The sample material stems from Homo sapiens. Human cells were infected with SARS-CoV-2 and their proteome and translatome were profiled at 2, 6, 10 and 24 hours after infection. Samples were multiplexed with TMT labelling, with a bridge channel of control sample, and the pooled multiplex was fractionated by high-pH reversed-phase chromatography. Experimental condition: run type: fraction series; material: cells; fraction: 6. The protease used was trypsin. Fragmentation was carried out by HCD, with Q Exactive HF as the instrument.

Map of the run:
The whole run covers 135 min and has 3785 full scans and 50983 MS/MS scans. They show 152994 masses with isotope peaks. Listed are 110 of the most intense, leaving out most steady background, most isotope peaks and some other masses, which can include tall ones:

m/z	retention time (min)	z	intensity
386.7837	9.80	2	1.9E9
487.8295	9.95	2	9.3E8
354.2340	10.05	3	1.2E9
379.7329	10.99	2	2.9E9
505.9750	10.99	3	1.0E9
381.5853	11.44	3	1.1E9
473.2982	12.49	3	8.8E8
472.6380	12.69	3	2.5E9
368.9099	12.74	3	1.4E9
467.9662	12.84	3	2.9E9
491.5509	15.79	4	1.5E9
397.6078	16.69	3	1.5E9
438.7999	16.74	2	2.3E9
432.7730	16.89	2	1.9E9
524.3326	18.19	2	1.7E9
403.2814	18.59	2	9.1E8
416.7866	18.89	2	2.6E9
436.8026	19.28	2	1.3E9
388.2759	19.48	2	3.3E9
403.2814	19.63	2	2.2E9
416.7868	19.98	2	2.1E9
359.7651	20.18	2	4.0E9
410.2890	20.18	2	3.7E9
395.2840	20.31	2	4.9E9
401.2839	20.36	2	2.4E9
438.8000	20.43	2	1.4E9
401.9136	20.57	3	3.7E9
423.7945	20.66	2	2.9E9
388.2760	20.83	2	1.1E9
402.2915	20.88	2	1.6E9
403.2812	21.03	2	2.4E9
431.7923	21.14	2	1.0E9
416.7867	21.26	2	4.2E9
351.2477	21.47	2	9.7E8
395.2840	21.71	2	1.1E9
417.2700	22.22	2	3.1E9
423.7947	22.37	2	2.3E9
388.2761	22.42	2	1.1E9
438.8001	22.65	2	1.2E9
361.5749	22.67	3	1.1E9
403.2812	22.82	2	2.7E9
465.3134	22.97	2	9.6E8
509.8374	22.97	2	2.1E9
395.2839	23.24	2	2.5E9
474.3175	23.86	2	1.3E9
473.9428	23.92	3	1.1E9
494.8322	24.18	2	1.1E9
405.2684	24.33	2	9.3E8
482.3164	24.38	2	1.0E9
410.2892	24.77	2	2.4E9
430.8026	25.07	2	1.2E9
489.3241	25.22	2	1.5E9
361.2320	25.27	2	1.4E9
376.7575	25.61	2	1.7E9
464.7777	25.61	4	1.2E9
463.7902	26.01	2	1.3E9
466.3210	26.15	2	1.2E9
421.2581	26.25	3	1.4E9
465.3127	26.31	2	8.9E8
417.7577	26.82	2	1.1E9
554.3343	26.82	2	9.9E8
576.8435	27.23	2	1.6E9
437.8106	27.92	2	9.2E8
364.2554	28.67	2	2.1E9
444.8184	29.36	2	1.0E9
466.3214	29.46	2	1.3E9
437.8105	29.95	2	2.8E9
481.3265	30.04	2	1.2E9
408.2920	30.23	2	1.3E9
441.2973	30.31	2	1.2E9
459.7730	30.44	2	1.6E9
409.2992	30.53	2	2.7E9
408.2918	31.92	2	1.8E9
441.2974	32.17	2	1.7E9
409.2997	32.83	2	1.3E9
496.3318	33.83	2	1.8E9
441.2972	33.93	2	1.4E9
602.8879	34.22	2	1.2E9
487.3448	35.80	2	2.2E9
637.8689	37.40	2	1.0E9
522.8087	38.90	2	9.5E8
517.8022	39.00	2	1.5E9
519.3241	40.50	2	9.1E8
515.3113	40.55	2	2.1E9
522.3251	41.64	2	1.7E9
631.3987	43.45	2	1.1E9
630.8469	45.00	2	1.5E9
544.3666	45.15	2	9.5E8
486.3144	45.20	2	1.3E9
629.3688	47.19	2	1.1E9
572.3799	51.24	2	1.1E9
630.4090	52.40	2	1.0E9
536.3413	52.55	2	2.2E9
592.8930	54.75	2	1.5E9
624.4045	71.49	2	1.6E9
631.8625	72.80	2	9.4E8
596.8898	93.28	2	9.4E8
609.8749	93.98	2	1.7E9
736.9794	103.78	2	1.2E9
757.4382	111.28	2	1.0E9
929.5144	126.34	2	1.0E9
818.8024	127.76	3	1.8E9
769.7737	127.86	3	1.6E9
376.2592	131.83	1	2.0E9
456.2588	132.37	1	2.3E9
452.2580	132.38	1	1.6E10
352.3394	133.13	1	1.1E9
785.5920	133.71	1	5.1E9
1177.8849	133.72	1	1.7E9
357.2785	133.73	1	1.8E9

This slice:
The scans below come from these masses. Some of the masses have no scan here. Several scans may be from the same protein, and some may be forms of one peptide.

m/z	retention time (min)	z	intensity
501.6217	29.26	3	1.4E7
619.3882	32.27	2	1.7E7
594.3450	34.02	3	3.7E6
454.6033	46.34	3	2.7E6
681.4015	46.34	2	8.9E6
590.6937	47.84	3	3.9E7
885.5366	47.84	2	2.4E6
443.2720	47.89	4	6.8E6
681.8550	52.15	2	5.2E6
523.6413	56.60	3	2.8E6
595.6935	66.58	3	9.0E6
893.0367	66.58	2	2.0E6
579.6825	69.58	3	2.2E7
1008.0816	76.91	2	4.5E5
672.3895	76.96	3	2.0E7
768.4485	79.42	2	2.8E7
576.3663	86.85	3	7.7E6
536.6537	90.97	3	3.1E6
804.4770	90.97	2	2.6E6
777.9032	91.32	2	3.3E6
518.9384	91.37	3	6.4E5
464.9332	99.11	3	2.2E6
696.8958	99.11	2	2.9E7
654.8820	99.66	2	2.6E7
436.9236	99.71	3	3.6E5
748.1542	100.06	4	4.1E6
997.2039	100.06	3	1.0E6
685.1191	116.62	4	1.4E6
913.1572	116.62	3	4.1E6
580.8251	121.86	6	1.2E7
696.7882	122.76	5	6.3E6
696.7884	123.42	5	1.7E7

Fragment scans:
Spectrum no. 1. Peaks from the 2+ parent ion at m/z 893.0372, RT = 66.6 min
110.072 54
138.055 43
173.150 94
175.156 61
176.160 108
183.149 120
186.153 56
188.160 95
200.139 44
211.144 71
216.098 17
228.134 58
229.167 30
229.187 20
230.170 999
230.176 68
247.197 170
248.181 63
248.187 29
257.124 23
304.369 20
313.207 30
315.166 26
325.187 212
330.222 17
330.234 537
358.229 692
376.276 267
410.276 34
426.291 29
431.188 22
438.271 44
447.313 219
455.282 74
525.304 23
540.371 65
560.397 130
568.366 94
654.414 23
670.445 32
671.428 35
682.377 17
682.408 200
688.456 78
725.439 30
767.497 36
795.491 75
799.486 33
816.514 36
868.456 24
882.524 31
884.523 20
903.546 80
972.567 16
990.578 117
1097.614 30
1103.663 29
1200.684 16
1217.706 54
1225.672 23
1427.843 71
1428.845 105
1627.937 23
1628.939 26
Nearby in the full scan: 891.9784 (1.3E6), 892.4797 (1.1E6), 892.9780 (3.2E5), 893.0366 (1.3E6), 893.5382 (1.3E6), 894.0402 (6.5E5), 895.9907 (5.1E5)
Matched peaks: 376.276 y1; 447.313 y2; 560.397 y3; 688.456 y4; 816.514 y5; 903.546 y6; 990.578 y7; 1103.663 y8; 1217.706 y9; 1427.843 y11; 358.229 b1; 455.282 b2; 568.366 b3; 682.408 b4; 795.491 b5; 882.524 b6; 1097.614 b8; 1225.672 b9; 670.445 y4-H2O; 671.428 y4-NH3; 799.486 y5-NH3; 972.567 y7-H2O; 1200.684 y9-NH3; 330.234 a1; 540.371 a3; 654.414 a4; 767.497 a5; 884.523 precursor-NH3++; 183.149 internal-PI-CO; 200.139 internal-IN-CO; 211.144 internal-PI; 216.098 internal-SQ; 228.134 internal-IN; 257.124 internal-QQ; 315.166 internal-NIS; 325.187 internal-PIN; 431.188 internal-SSQQ; 438.271 internal-PINI; 525.304 internal-PINIS; 230.170 whole tag; 1428.845 y11 isotope
Sequences that fit:
#1 [TMT6plex]-QPINISSQQLAK[TMT6plex]	99%

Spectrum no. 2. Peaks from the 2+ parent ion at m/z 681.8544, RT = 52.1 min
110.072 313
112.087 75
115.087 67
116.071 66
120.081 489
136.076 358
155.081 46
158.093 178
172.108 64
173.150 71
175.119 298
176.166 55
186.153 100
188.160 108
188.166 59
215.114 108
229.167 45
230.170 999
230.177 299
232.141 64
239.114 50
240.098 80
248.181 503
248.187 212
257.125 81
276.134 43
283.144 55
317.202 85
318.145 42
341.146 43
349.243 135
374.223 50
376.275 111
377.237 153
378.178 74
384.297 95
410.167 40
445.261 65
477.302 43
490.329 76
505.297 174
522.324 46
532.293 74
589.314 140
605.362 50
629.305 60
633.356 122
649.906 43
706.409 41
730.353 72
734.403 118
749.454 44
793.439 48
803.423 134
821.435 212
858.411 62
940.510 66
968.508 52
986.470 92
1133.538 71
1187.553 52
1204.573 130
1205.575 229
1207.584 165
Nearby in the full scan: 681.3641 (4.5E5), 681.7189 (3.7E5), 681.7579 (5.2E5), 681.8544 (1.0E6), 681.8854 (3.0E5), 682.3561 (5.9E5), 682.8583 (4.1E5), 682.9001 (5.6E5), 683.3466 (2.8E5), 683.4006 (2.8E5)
Matched peaks: 175.119 y1; 232.141 y2; 629.305 y5; 730.353 y6; 858.411 y7; 986.470 y8; 377.237 b1; 505.297 b2; 633.356 b3; 734.403 b4; 821.435 b5; 968.508 b6; 158.093 y1-NH3; 215.114 y2-NH3; 378.178 y3-NH3; 803.423 b5-H2O; 349.243 a1; 477.302 a2; 605.362 a3; 706.409 a4; 793.439 a5; 940.510 a6; 112.087 R-NH3 immonium; 120.081 F immonium; 136.076 Y immonium; 230.170 whole tag
Sequences that fit:
#1 [TMT6plex]-FQQTSFYGR	99%

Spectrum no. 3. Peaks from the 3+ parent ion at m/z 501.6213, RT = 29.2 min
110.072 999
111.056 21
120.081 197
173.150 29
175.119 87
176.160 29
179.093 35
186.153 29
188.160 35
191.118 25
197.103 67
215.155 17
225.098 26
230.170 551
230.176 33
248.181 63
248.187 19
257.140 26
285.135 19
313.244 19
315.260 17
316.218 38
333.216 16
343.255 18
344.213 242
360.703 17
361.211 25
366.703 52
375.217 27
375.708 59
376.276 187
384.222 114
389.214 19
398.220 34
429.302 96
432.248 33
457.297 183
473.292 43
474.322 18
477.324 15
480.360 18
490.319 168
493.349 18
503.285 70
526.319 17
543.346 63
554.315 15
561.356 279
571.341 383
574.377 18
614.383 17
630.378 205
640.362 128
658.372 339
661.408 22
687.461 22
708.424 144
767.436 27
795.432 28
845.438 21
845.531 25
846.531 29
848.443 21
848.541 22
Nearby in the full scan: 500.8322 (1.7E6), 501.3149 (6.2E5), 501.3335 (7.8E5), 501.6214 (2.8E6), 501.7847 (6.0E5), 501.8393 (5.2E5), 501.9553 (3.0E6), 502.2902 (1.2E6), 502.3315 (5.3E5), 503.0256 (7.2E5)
Matched peaks: 376.276 y1; 490.319 y2; 561.356 y3; 708.424 y4; 344.213 b1; 457.297 b2; 571.341 b3; 658.372 b4; 795.432 b5; 398.220 b5++; 473.292 y2-NH3; 554.315 b3-NH3; 640.362 b4-H2O; 389.214 b5-H2O++; 316.218 a1; 429.302 a2; 543.346 a3; 630.378 a4; 767.436 a5; 197.103 internal-SH-CO; 225.098 internal-SH; 257.140 internal-HF-CO; 285.135 internal-HF; 110.072 H immonium; 120.081 F immonium; 230.170 whole tag
Sequences that fit:
#1 [TMT6plex]-NINSHFANK[TMT6plex]	99%

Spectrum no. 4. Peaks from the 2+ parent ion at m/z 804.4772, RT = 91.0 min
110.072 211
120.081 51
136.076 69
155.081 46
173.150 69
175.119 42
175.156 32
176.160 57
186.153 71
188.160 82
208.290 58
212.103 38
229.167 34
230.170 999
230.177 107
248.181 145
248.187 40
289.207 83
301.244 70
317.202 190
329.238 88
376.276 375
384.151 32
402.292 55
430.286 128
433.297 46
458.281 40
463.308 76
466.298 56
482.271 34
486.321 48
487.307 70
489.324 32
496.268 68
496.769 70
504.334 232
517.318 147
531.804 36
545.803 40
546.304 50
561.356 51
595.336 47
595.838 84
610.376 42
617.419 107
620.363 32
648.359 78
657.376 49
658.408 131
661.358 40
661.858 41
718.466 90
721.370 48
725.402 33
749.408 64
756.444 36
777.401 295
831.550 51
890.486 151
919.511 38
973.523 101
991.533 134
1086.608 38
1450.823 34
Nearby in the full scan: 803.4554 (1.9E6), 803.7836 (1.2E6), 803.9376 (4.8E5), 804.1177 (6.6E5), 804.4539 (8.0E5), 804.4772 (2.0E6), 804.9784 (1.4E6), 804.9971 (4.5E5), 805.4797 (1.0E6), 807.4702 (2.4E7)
Matched peaks: 376.276 y1; 504.334 y2; 617.419 y3; 718.466 y4; 831.550 y5; 317.202 b1; 430.286 b2; 517.318 b3; 648.359 b4; 777.401 b5; 890.486 b6; 991.533 b7; 486.321 y2-H2O; 487.307 y2-NH3; 973.523 b7-H2O; 1086.608 b8-H2O; 289.207 a1; 402.292 a2; 489.324 a3; 620.363 a4; 749.408 a5; 230.170 whole tag
Sequences that fit:
#1 [TMT6plex]-SLSMELTIQK[TMT6plex]	99%

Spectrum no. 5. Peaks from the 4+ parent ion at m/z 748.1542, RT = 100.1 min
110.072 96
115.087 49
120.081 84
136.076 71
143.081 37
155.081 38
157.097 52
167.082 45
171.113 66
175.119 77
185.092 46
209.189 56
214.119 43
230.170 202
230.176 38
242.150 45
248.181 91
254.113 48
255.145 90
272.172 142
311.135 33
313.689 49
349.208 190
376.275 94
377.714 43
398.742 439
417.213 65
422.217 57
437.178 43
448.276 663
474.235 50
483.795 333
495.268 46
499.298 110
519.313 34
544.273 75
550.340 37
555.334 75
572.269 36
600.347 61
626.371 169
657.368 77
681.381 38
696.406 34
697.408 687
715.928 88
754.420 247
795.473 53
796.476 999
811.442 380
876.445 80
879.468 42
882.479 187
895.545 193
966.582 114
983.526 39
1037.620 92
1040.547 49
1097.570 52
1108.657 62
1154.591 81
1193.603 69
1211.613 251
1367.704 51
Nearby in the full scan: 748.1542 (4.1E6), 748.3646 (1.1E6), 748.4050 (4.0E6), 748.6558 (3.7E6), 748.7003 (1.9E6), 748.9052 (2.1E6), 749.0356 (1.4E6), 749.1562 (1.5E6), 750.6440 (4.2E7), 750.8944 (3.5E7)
Matched peaks: 175.119 y1; 272.172 y2; 499.298 y5; 600.347 y6; 657.368 y7; 754.420 y8; 377.714 y8++; 811.442 y9; 882.479 y10; 983.526 y11; 1040.547 y12; 1097.570 y13; 1154.591 y14; 1211.613 y15; 1367.704 y17; 555.334 b3; 626.371 b4; 697.408 b5; 796.476 b6; 895.545 b7; 966.582 b8; 1037.620 b9; 1108.657 b10; 255.145 y2-NH3; 1193.603 y15-H2O; 115.087 internal-AA-CO; 143.081 internal-AA; 155.081 internal-GP; 157.097 internal-GV; 167.082 internal-PS-H2O; 171.113 internal-AV; 185.092 internal-PS; 214.119 internal-AAA; 242.150 internal-AAV; 230.170 whole tag
Sequences that fit:
#1 [TMT6plex]-PVEAAVVAAAVPSSGSGVGGGGTAGPGTGGLPR	99%

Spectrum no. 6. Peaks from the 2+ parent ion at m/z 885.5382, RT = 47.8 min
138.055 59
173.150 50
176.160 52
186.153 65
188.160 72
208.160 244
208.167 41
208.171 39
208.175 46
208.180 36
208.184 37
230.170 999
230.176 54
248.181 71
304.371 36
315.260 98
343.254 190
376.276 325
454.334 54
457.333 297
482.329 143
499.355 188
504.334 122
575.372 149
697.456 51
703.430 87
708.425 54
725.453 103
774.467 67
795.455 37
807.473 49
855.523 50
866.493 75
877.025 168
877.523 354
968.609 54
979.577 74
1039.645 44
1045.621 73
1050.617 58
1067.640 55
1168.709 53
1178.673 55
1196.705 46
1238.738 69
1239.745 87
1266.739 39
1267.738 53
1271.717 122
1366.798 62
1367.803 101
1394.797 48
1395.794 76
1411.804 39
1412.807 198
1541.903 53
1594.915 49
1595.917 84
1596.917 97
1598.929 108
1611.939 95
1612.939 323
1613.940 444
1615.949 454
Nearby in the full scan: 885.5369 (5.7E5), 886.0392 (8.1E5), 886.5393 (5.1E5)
Matched peaks: 376.276 y1; 504.334 y2; 575.372 y3; 703.430 y4; 774.467 y5; 1045.621 y8; 1271.717 y10; 343.254 b1; 499.355 b2; 725.453 b4; 1067.640 b8; 1266.739 b10; 1394.797 b11; 482.329 b2-NH3; 708.425 b4-NH3; 795.455 b5-NH3; 866.493 b6-NH3; 979.577 b7-NH3; 1050.617 b8-NH3; 1178.673 b9-NH3; 315.260 a1; 697.456 a4; 1039.645 a8; 1238.738 a10; 1366.798 a11; 877.025 precursor-NH3++; 230.170 whole tag; 1239.745 a10 isotope; 1267.738 b10 isotope; 1367.803 a11 isotope; 1395.794 b11 isotope
Sequences that fit:
#1 [TMT6plex]-LRPESALAQAQK[TMT6plex]	99%

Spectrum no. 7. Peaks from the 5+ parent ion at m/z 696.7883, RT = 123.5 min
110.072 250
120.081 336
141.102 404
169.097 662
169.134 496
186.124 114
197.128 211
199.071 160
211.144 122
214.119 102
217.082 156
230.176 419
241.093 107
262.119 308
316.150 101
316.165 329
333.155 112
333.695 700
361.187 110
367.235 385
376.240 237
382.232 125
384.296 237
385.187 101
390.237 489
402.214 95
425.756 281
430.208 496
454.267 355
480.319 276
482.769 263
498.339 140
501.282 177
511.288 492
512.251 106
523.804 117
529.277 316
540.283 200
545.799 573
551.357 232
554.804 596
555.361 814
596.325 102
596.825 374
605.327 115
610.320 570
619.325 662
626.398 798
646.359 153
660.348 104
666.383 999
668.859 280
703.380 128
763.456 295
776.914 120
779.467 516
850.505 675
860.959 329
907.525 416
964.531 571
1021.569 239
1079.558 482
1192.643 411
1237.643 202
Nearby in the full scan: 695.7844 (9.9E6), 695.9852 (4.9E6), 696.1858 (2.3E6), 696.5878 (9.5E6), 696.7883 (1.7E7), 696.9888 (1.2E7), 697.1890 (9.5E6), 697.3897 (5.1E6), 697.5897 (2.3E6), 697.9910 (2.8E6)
Matched peaks: 367.235 b1; 480.319 b2; 551.357 b3; 666.383 b4; 333.695 b4++; 779.467 b5; 390.237 b5++; 850.505 b6; 425.756 b6++; 907.525 b7; 454.267 b7++; 1021.569 b8; 511.288 b8++; 316.165 internal-PAF; 333.155 internal-AFN; 361.187 internal-FNV; 430.208 internal-PAFN; 110.072 H immonium; 120.081 F immonium
Sequences that fit:
#1 [TMT6plex]-HIADLAGNPDLILPVPAFNVINGGSHAGNK[TMT6plex]	90%

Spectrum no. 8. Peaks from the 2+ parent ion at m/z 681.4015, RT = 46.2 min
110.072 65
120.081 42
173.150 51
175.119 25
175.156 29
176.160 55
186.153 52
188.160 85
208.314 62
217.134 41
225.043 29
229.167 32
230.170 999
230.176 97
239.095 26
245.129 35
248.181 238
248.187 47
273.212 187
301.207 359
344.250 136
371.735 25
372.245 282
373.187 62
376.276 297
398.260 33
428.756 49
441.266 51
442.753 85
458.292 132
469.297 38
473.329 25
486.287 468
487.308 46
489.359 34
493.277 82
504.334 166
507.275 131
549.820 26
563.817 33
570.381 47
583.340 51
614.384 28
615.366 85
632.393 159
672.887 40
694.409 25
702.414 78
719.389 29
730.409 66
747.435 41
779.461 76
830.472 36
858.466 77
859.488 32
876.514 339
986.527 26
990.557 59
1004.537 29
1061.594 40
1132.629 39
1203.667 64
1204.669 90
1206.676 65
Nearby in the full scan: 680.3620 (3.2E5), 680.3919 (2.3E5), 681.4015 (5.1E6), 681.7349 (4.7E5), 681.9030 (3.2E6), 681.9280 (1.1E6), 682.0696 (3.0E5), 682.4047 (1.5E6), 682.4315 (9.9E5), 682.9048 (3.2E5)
Matched peaks: 376.276 y1; 504.334 y2; 632.393 y3; 779.461 y4; 876.514 y5; 990.557 y6; 1061.594 y7; 301.207 b1; 372.245 b2; 486.287 b3; 583.340 b4; 730.409 b5; 858.466 b6; 986.527 b7; 487.308 y2-NH3; 614.384 y3-H2O; 615.366 y3-NH3; 859.488 y5-NH3; 273.212 a1; 344.250 a2; 458.292 a3; 702.414 a5; 830.472 a6; 672.887 precursor-NH3++; 217.134 internal-PF-CO; 245.129 internal-PF; 373.187 internal-PFQ; 120.081 F immonium; 230.170 whole tag
Sequences that fit:
#1 [TMT6plex]-AANPFQQK[TMT6plex]	99%

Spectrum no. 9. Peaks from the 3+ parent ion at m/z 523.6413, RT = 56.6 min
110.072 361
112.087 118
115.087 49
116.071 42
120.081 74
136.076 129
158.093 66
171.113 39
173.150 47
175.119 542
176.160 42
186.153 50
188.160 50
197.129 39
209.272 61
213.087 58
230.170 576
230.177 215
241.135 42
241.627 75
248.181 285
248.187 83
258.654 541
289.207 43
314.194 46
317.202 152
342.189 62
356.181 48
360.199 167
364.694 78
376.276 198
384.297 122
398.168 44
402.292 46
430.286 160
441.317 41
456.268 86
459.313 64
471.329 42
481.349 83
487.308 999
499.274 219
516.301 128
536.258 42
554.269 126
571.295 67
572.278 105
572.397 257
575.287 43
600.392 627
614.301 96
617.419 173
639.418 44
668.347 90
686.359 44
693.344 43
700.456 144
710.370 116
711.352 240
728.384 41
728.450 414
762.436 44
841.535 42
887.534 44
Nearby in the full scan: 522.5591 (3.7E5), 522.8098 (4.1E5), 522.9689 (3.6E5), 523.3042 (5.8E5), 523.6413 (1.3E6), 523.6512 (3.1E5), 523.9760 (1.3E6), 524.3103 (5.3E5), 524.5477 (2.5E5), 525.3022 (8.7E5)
Matched peaks: 175.119 y1; 516.301 y4; 258.654 y4++; 728.384 y6; 364.694 y6++; 317.202 b1; 430.286 b2; 487.308 b3; 600.392 b4; 728.450 b5; 841.535 b6; 158.093 y1-NH3; 314.194 y2-NH3; 499.274 y4-NH3; 614.301 y5-NH3; 710.370 y6-H2O; 711.352 y6-NH3; 356.181 y6-NH3++; 289.207 a1; 402.292 a2; 459.313 a3; 572.397 a4; 700.456 a5; 171.113 internal-LG; 213.087 internal-PD; 342.189 internal-GQR; 398.168 internal-PDGQ; 554.269 internal-PDGQR; 112.087 R-NH3 immonium; 230.170 whole tag
Sequences that fit:
#1 [TMT6plex]-SLGLQLPDGQRR	99%

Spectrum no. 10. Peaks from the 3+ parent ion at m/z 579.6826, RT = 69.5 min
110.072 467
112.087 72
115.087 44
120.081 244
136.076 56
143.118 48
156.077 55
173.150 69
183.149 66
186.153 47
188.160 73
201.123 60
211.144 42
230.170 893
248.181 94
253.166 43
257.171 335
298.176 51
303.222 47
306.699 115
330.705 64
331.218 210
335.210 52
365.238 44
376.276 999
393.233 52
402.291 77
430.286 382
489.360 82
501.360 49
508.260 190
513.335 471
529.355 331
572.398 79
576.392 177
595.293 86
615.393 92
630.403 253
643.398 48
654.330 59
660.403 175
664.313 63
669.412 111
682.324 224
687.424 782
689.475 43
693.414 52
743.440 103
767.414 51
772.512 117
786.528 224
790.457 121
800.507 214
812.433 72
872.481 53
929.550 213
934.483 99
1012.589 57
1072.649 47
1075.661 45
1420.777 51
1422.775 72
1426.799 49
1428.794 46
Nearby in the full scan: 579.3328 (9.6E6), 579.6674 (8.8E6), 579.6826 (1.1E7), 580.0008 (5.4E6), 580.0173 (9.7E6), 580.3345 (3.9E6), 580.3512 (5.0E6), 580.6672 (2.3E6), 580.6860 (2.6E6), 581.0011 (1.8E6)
Matched peaks: 376.276 y1; 489.360 y2; 576.392 y3; 689.475 y4; 786.528 y5; 615.393 y9++; 393.233 b1; 508.260 b2; 595.293 b3; 682.324 b4; 664.313 b4-H2O; 934.483 b6-NH3; 365.238 a1; 654.330 a4; 298.176 internal-PLS; 112.087 R-NH3 immonium; 136.076 Y immonium; 230.170 whole tag
Sequences that fit:
#1 [TMT6plex]-YDSSLRPLSIK[TMT6plex]	99%
Further peaks fit a co-eluting peptide: [TMT6plex]-TVVTGIEM[Oxidation]FHK[TMT6plex], 3+, precursor 579.33. Ions: 430.286 b2; 513.335 y2; 529.355 b3; 630.403 b4; 660.403 y3; 687.424 b5; 800.507 b6; 929.550 b7

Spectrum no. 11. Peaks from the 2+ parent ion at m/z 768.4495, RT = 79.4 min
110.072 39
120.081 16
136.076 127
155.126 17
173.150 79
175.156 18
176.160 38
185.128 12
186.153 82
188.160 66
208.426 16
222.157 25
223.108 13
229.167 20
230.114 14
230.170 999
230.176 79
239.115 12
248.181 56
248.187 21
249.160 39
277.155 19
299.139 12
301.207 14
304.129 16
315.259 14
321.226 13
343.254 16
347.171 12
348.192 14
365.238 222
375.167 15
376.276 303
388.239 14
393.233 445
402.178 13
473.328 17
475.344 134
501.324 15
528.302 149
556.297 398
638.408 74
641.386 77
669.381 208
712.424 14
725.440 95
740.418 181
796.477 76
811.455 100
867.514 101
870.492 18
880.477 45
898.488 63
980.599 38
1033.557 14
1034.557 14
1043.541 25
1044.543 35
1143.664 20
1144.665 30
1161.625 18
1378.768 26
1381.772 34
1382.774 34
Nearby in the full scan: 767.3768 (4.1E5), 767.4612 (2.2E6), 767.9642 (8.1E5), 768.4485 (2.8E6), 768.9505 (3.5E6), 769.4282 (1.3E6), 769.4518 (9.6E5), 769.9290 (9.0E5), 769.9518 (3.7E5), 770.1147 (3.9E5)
Matched peaks: 376.276 y1; 475.344 y2; 638.408 y3; 725.440 y4; 796.477 y5; 867.514 y6; 980.599 y7; 1143.664 y8; 393.233 b1; 556.297 b2; 669.381 b3; 740.418 b4; 811.455 b5; 898.488 b6; 880.477 b6-H2O; 1043.541 b7-H2O; 365.238 a1; 528.302 a2; 641.386 a3; 712.424 a4; 870.492 a6; 185.128 internal-IA; 230.114 internal-AAS; 249.160 internal-YI-CO; 277.155 internal-YI; 348.192 internal-YIA; 136.076 Y immonium; 230.170 whole tag
Sequences that fit:
#1 [TMT6plex]-YYIAASYVK[TMT6plex]	99%

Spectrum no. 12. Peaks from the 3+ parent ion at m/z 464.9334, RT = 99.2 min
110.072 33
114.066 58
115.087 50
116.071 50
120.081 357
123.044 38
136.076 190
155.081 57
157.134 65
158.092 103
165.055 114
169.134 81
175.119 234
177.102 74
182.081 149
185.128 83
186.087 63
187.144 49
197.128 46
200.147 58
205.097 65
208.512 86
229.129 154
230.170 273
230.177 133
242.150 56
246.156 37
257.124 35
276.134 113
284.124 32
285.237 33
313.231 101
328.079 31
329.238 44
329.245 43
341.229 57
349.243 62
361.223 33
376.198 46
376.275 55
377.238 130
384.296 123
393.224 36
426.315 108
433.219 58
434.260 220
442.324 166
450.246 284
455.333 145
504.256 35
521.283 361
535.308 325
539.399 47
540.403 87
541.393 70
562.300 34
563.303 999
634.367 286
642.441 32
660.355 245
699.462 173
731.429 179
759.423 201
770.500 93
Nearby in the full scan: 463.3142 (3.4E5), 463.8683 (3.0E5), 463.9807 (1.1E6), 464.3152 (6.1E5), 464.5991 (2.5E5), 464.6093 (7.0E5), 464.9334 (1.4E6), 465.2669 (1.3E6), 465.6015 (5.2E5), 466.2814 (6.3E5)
Matched peaks: 175.119 y1; 246.156 y2; 393.224 y3; 450.246 y4; 521.283 y5; 634.367 y6; 377.238 b1; 434.260 b2; 563.303 b3; 660.355 b4; 759.423 b5; 158.092 y1-NH3; 229.129 y2-NH3; 376.198 y3-NH3; 433.219 y4-NH3; 504.256 y5-NH3; 349.243 a1; 535.308 a3; 731.429 a5; 157.134 internal-LA-CO; 169.134 internal-PV-CO; 177.102 internal-GF-CO; 185.128 internal-LA; 197.128 internal-PV; 205.097 internal-GF; 242.150 internal-LAG; 276.134 internal-AGF; 284.124 internal-GEP; 120.081 F immonium; 230.170 whole tag
Sequences that fit:
#1 [TMT6plex]-FGEPVLAGFAR	99%

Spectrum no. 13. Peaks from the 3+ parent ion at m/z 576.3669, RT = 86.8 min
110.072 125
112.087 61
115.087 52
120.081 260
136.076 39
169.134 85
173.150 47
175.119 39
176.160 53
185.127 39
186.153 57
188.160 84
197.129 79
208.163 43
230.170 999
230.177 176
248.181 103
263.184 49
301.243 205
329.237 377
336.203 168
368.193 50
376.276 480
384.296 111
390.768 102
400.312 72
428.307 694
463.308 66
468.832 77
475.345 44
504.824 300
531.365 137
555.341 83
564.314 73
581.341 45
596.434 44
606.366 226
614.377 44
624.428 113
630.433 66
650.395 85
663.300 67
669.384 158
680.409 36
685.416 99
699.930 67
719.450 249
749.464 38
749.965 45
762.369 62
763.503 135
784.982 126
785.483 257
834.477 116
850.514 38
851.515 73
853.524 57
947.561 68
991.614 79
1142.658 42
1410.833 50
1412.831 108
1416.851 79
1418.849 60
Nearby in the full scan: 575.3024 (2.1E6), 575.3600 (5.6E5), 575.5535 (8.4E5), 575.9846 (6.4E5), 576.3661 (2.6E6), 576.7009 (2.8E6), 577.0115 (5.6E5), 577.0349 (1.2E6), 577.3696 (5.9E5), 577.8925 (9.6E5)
Matched peaks: 376.276 y1; 606.366 y3; 719.450 y4; 834.477 y5; 947.561 y6; 650.395 y9++; 699.930 y10++; 329.237 b1; 428.307 b2; 624.428 b4; 390.768 b5++; 504.824 b7++; 763.503 b5-NH3; 991.614 b7-NH3; 301.243 a1; 400.312 a2; 596.434 a4; 169.134 internal-VP-CO; 197.129 internal-VP; 581.341 internal-PVRLD; 112.087 R-NH3 immonium; 230.170 whole tag
Sequences that fit:
#1 [TMT6plex]-VVPVRLDLTEK[TMT6plex]	99%

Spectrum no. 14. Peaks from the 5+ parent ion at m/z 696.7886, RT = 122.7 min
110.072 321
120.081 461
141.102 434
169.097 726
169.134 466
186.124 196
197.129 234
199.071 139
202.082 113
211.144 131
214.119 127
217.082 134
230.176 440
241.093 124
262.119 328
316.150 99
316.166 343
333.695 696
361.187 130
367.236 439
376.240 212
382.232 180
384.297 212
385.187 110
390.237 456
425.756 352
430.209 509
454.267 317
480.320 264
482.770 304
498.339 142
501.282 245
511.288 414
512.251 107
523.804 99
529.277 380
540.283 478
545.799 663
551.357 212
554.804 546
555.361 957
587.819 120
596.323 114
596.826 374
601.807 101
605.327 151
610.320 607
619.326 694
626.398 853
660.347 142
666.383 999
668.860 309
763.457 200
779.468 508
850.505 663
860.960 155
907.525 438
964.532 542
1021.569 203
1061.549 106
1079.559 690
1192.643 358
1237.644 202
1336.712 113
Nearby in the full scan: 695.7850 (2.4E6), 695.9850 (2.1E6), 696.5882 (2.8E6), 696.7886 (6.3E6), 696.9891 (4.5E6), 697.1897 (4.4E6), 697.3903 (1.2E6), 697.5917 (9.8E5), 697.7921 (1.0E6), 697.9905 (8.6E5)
The same precursor as scan 7. Recurring here: that scan's b5, b5++, b6, b6++, b7, b7++, b8 and b8++.
Matched peaks: 367.236 b1; 480.320 b2; 551.357 b3; 666.383 b4; 333.695 b4++; 779.468 b5; 390.237 b5++; 850.505 b6; 425.756 b6++; 907.525 b7; 454.267 b7++; 1021.569 b8; 511.288 b8++; 202.082 internal-GGS; 316.166 internal-PAF; 361.187 internal-FNV; 430.209 internal-PAFN; 529.277 internal-PAFNV; 110.072 H immonium; 120.081 F immonium
Sequences that fit:
#1 [TMT6plex]-HIADLAGNPDLILPVPAFNVINGGSHAGNK[TMT6plex]	90%

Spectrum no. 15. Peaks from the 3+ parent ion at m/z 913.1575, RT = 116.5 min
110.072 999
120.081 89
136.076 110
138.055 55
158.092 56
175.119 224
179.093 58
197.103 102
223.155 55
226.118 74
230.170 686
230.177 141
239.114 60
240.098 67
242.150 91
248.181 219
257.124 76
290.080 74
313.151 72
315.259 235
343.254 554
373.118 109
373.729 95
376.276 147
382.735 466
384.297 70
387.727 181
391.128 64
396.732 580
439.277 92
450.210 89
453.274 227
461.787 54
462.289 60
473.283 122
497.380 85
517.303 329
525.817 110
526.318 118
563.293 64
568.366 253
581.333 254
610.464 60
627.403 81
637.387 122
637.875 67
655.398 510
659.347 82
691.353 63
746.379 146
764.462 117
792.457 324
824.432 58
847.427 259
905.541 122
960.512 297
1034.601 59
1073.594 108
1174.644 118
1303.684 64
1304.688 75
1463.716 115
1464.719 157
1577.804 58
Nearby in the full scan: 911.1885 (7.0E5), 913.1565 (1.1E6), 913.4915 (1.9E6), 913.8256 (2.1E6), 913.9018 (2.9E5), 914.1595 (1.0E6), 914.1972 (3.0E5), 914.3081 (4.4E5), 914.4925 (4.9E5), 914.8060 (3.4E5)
Matched peaks: 175.119 y1; 473.283 y4; 659.347 y6; 746.379 y7; 847.427 y8; 960.512 y9; 1073.594 y10; 1174.644 y11; 1303.684 y12; 1463.716 y13; 343.254 b1; 568.366 b3; 655.398 b4; 792.457 b5; 396.732 b5++; 905.541 b6; 453.274 b6++; 517.303 b7++; 581.333 b8++; 637.875 b9++; 158.092 y1-NH3; 637.387 b4-H2O; 387.727 b5-H2O++; 315.259 a1; 627.403 a4; 764.462 a5; 226.118 internal-PQ; 242.150 internal-IQ; 257.124 internal-QQ; 290.080 internal-C[Carbamidomethyl]E; 313.151 internal-PQS; 373.118 internal-C[Carbamidomethyl]ET-H2O; 391.128 internal-C[Carbamidomethyl]ET; 450.210 internal-PQSH; 563.293 internal-PQSHI; 691.353 internal-PQSHIQ; 110.072 H immonium; 230.170 whole tag; 1304.688 y12 isotope; 1464.719 y13 isotope
Sequences that fit:
#1 [TMT6plex]-IPQSHIQQIC[Carbamidomethyl]ETILTSGENLAR	99%

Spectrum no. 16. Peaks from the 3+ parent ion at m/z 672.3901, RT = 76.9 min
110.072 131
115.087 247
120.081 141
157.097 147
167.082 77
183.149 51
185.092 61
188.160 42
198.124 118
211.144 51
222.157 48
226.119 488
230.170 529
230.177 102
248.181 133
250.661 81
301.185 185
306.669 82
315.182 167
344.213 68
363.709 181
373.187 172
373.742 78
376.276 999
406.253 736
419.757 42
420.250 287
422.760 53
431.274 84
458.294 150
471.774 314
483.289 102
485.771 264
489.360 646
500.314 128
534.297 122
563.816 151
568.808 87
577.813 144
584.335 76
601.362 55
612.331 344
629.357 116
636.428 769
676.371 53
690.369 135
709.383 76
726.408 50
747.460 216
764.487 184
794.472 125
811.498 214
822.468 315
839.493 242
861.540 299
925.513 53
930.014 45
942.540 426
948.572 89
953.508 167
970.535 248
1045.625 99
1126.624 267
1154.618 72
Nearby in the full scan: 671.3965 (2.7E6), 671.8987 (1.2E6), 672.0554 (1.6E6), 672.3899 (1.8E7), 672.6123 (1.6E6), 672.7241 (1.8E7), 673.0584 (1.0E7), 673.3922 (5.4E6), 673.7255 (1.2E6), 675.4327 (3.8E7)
Matched peaks: 376.276 y1; 489.360 y2; 636.428 y3; 764.487 y4; 861.540 y5; 431.274 y5++; 948.572 y6; 1045.625 y7; 344.213 b1; 500.314 b2; 250.661 b2++; 629.357 b3; 315.182 b3++; 726.408 b4; 363.709 b4++; 839.493 b5; 420.250 b5++; 970.535 b6; 485.771 b6++; 534.297 b7++; 1154.618 b8; 577.813 b8++; 690.369 b10++; 747.460 y4-NH3; 422.760 y5-NH3++; 483.289 b2-NH3; 612.331 b3-NH3; 306.669 b3-NH3++; 709.383 b4-NH3; 822.468 b5-NH3; 953.508 b6-NH3; 568.808 b8-H2O++; 601.362 a3; 811.498 a5; 942.540 a6; 1126.624 a8; 157.097 internal-PS-CO; 167.082 internal-PS-H2O; 183.149 internal-PL-CO; 185.092 internal-PS; 198.124 internal-PQ-CO; 211.144 internal-PL; 226.119 internal-PQ; 373.187 internal-PQF; 120.081 F immonium; 230.170 whole tag
Sequences that fit:
#1 [TMT6plex]-NREPLMPSPQFIK[TMT6plex]	99%

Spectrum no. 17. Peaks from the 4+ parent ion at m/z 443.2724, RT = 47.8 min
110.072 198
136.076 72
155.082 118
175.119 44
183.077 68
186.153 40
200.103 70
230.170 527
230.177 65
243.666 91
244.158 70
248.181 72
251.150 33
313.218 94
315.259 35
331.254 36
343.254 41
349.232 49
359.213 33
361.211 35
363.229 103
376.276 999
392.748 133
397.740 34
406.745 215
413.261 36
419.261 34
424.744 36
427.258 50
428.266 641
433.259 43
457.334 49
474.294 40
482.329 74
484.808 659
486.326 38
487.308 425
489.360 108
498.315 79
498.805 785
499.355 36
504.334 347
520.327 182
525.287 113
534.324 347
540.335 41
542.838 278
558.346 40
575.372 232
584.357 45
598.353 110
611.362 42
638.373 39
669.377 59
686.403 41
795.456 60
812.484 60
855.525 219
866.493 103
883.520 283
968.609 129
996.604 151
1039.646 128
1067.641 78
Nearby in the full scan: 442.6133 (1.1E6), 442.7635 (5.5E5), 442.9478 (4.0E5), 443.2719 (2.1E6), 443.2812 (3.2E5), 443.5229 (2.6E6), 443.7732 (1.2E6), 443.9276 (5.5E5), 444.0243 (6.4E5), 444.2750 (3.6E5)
The same neutral mass as scan 6, in a different charge state and at about the same time. The peaks in common include scan 6's b1, b2, b8, y1, y2 and y3.
Matched peaks: 376.276 y1; 504.334 y2; 575.372 y3; 343.254 b1; 499.355 b2; 363.229 b4++; 812.484 b5; 406.745 b5++; 883.520 b6; 996.604 b7; 498.805 b7++; 1067.641 b8; 534.324 b8++; 598.353 b9++; 486.326 y2-H2O; 487.308 y2-NH3; 244.158 y2-NH3++; 558.346 y3-NH3; 686.403 y4-NH3; 482.329 b2-NH3; 795.456 b5-NH3; 397.740 b5-H2O++; 866.493 b6-NH3; 433.259 b6-H2O++; 315.259 a1; 855.525 a6; 968.609 a7; 1039.646 a8; 200.103 internal-AQ; 230.170 whole tag
Sequences that fit:
#1 [TMT6plex]-LRPESALAQAQK[TMT6plex]	99%

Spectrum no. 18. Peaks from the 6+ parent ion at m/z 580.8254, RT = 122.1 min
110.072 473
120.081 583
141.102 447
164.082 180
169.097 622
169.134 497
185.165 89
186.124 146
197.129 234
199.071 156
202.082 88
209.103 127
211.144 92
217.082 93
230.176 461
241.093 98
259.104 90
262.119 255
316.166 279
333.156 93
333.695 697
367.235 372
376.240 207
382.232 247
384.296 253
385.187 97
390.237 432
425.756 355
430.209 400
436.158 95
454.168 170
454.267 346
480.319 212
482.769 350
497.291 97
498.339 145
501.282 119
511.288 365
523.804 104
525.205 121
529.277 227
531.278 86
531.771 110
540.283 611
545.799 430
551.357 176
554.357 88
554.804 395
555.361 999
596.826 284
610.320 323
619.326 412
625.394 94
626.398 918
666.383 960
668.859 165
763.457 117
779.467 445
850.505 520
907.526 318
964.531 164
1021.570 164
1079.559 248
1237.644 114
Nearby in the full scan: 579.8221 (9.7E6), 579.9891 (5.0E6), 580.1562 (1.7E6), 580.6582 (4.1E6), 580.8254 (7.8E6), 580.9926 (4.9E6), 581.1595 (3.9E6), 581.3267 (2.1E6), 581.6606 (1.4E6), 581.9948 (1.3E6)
The same neutral mass as scan 14, in a different charge state. Recurring here: that scan's b5, b5++, b6, b6++, b7, b7++, b8 and b8++.
Matched peaks: 367.235 b1; 480.319 b2; 551.357 b3; 666.383 b4; 333.695 b4++; 779.467 b5; 390.237 b5++; 850.505 b6; 425.756 b6++; 907.526 b7; 454.267 b7++; 1021.570 b8; 511.288 b8++; 202.082 internal-GGS; 316.166 internal-PAF; 333.156 internal-AFN; 430.209 internal-PAFN; 110.072 H immonium; 120.081 F immonium
Sequences that fit:
#1 [TMT6plex]-HIADLAGNPDLILPVPAFNVINGGSHAGNK[TMT6plex]	90%

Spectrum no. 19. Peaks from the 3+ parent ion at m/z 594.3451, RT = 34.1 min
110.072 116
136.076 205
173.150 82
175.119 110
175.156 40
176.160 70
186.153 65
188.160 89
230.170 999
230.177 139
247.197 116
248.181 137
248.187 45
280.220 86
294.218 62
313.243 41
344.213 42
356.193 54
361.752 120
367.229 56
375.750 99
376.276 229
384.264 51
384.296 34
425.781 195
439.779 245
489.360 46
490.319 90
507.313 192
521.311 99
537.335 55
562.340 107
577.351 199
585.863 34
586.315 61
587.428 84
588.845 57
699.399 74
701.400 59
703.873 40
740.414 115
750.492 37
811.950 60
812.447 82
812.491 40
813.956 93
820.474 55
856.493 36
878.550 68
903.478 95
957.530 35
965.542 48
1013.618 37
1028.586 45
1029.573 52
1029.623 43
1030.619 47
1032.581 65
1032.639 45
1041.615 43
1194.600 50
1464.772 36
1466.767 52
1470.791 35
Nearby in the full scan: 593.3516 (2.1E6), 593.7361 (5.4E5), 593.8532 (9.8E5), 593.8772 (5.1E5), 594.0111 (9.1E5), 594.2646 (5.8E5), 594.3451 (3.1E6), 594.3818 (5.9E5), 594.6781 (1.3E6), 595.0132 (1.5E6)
Matched peaks: 376.276 y1; 490.319 y2; 577.351 y3; 740.414 y4; 903.478 y5; 1194.600 y7; 587.428 b1; 294.218 b1++; 750.492 b2; 375.750 b2++; 878.550 b3; 439.779 b3++; 1041.615 b4; 521.311 b4++; 1013.618 a4; 136.076 Y immonium; 230.170 whole tag
Sequences that fit:
#1 [TMT6plex]-K[TMT6plex]YQYYSNK[TMT6plex]	99%

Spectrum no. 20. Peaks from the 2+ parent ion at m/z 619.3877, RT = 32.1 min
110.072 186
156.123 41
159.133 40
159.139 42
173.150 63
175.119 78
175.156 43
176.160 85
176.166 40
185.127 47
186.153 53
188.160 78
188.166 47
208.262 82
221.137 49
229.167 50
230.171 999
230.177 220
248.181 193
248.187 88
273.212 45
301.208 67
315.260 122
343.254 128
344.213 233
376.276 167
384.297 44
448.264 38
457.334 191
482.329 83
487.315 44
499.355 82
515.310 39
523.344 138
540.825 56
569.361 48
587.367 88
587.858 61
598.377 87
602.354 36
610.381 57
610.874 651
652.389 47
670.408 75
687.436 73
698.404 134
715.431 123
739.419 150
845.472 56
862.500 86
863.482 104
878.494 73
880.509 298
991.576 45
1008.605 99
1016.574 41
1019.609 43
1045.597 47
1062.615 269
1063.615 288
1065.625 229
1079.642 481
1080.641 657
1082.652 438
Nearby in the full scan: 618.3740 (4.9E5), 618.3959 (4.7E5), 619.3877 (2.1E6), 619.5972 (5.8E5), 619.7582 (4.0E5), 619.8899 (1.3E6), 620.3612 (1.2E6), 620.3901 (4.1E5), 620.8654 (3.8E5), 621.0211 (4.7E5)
Matched peaks: none
Sequences that fit: no reliable match

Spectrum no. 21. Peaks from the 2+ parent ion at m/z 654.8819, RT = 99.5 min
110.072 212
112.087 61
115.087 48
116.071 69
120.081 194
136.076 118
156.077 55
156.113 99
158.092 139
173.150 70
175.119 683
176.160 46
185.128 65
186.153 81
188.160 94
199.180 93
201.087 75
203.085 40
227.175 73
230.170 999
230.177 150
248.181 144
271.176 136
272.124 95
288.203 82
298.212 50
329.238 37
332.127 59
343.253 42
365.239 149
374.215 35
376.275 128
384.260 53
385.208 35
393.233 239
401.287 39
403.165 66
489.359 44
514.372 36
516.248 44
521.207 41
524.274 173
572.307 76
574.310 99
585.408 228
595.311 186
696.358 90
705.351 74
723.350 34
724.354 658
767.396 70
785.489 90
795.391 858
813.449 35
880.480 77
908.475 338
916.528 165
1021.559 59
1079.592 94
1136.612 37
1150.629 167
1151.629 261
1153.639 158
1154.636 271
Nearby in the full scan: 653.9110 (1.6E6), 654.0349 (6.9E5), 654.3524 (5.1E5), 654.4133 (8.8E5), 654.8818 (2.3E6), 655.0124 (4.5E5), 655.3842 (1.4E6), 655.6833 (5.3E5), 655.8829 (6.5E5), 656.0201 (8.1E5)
Matched peaks: 175.119 y1; 288.203 y2; 401.287 y3; 514.372 y4; 585.408 y5; 785.489 y7; 916.528 y8; 393.233 b1; 524.274 b2; 595.311 b3; 724.354 b4; 795.391 b5; 908.475 b6; 1021.559 b7; 158.092 y1-NH3; 271.176 y2-NH3; 384.260 y3-NH3; 365.239 a1; 696.358 a4; 767.396 a5; 880.480 a6; 185.128 internal-AL; 199.180 internal-LL-CO; 201.087 internal-AE; 203.085 internal-MA; 227.175 internal-LL; 272.124 internal-AEA; 298.212 internal-ALL; 332.127 internal-MAE; 385.208 internal-AEAL; 403.165 internal-MAEA; 112.087 R-NH3 immonium; 136.076 Y immonium; 230.170 whole tag
Sequences that fit:
#1 [TMT6plex]-YMAEALLLR	99%

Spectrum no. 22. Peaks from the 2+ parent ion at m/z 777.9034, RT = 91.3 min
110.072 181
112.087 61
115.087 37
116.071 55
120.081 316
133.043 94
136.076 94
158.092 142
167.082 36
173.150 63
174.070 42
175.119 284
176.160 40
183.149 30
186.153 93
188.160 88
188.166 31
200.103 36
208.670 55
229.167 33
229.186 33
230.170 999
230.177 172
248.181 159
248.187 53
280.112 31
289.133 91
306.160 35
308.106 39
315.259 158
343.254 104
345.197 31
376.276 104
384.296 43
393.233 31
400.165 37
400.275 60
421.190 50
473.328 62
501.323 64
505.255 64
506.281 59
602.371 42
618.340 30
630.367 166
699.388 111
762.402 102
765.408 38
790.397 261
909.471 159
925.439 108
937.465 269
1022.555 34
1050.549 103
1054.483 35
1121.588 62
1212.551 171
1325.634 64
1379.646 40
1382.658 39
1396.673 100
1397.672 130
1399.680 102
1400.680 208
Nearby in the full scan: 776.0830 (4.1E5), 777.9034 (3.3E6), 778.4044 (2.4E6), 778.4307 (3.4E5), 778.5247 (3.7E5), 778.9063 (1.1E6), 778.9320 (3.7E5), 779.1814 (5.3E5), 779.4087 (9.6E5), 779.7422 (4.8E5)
Matched peaks: 175.119 y1; 306.160 y2; 505.255 y4; 618.340 y5; 765.408 y6; 925.439 y7; 1054.483 y8; 1212.551 y10; 343.254 b1; 400.275 b2; 501.323 b3; 630.367 b4; 790.397 b5; 937.465 b6; 1050.549 b7; 1121.588 b8; 158.092 y1-NH3; 289.133 y2-NH3; 315.259 a1; 473.328 a3; 602.371 a4; 762.402 a5; 909.471 a6; 1022.555 a7; 421.190 internal-C[Carbamidomethyl]FL; 112.087 R-NH3 immonium; 120.081 F immonium; 133.043 C(cam) immonium; 230.170 whole tag
Sequences that fit:
#1 [TMT6plex]-LGTEC[Carbamidomethyl]FLAQMR	99%

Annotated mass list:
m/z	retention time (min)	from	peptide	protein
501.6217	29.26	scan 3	[TMT6plex]-NINSHFANK[TMT6plex]	ZW10
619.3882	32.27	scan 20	unlabelled	-
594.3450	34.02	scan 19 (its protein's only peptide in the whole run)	[TMT6plex]-K[TMT6plex]YQYYSNK[TMT6plex]	PLA2G2A (rests on one peptide)
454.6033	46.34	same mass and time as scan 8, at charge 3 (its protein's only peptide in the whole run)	[TMT6plex]-AANPFQQK[TMT6plex]	TTYH3 (rests on one peptide)
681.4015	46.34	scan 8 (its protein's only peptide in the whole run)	[TMT6plex]-AANPFQQK[TMT6plex]	TTYH3 (rests on one peptide)
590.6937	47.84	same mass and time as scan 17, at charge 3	[TMT6plex]-LRPESALAQAQK[TMT6plex]	TOMM70
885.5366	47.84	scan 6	[TMT6plex]-LRPESALAQAQK[TMT6plex]	TOMM70
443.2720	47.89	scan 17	[TMT6plex]-LRPESALAQAQK[TMT6plex]	TOMM70
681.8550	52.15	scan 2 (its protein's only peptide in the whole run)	[TMT6plex]-FQQTSFYGR	SFXN5 (rests on one peptide)
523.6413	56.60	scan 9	[TMT6plex]-SLGLQLPDGQRR	PFAS
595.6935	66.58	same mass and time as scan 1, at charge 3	[TMT6plex]-QPINISSQQLAK[TMT6plex]	CA13
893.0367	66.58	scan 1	[TMT6plex]-QPINISSQQLAK[TMT6plex]	CA13
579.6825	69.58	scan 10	[TMT6plex]-YDSSLRPLSIK[TMT6plex]	CA13
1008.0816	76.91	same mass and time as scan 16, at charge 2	[TMT6plex]-NREPLMPSPQFIK[TMT6plex]	TOMM70
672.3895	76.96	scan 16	[TMT6plex]-NREPLMPSPQFIK[TMT6plex]	TOMM70
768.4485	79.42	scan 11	[TMT6plex]-YYIAASYVK[TMT6plex]	GGH
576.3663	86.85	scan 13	[TMT6plex]-VVPVRLDLTEK[TMT6plex]	GGH
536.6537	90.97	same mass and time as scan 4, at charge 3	[TMT6plex]-SLSMELTIQK[TMT6plex]	ZW10
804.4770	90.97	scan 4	[TMT6plex]-SLSMELTIQK[TMT6plex]	ZW10
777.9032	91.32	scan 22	[TMT6plex]-LGTEC[Carbamidomethyl]FLAQMR	ZW10
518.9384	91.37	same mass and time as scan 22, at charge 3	[TMT6plex]-LGTEC[Carbamidomethyl]FLAQMR	ZW10
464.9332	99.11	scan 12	[TMT6plex]-FGEPVLAGFAR	PFAS
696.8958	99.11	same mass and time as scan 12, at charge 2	[TMT6plex]-FGEPVLAGFAR	PFAS
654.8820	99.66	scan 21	[TMT6plex]-YMAEALLLR	TOMM70
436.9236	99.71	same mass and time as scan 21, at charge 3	[TMT6plex]-YMAEALLLR	TOMM70
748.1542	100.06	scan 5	[TMT6plex]-PVEAAVVAAAVPSSGSGVGGGGTAGPGTGGLPR	TOMM70
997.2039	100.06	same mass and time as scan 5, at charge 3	[TMT6plex]-PVEAAVVAAAVPSSGSGVGGGGTAGPGTGGLPR	TOMM70
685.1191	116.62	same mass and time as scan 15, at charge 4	[TMT6plex]-IPQSHIQQIC[Carbamidomethyl]ETILTSGENLAR	LANCL1
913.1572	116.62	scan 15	[TMT6plex]-IPQSHIQQIC[Carbamidomethyl]ETILTSGENLAR	LANCL1
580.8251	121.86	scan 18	[TMT6plex]-HIADLAGNPDLILPVPAFNVINGGSHAGNK[TMT6plex]	ENO3
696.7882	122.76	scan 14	[TMT6plex]-HIADLAGNPDLILPVPAFNVINGGSHAGNK[TMT6plex]	ENO3
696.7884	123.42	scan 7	[TMT6plex]-HIADLAGNPDLILPVPAFNVINGGSHAGNK[TMT6plex]	ENO3

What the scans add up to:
- Scans 1 and 10: 2 peptides of Carbonic anhydrase 13 (CA13, Q8N1Q1). These scans cover residues 41-51 and 215-226 of its 262 residues.
- Scans 3, 4 and 22: 3 peptides of Centromere/kinetochore protein zw10 homolog (ZW10, O43264). These scans cover residues 161-170, 394-402 and 584-594 of its 779 residues.
- Scans 5, 6, 16, 17 and 21: 4 peptides of Mitochondrial import receptor subunit TOM70 (TOMM70, O94826). These scans cover residues 6-38, 246-258, 327-335 and 430-441 of its 608 residues.
- Scans 9 and 12: 2 peptides of Phosphoribosylformylglycinamidine synthase (PFAS, O15067). These scans cover residues 396-418 of its 1338 residues.
- Scans 11 and 13: 2 peptides of Gamma-glutamyl hydrolase (GGH, Q92820). These scans cover residues 54-62 and 71-81 of its 318 residues.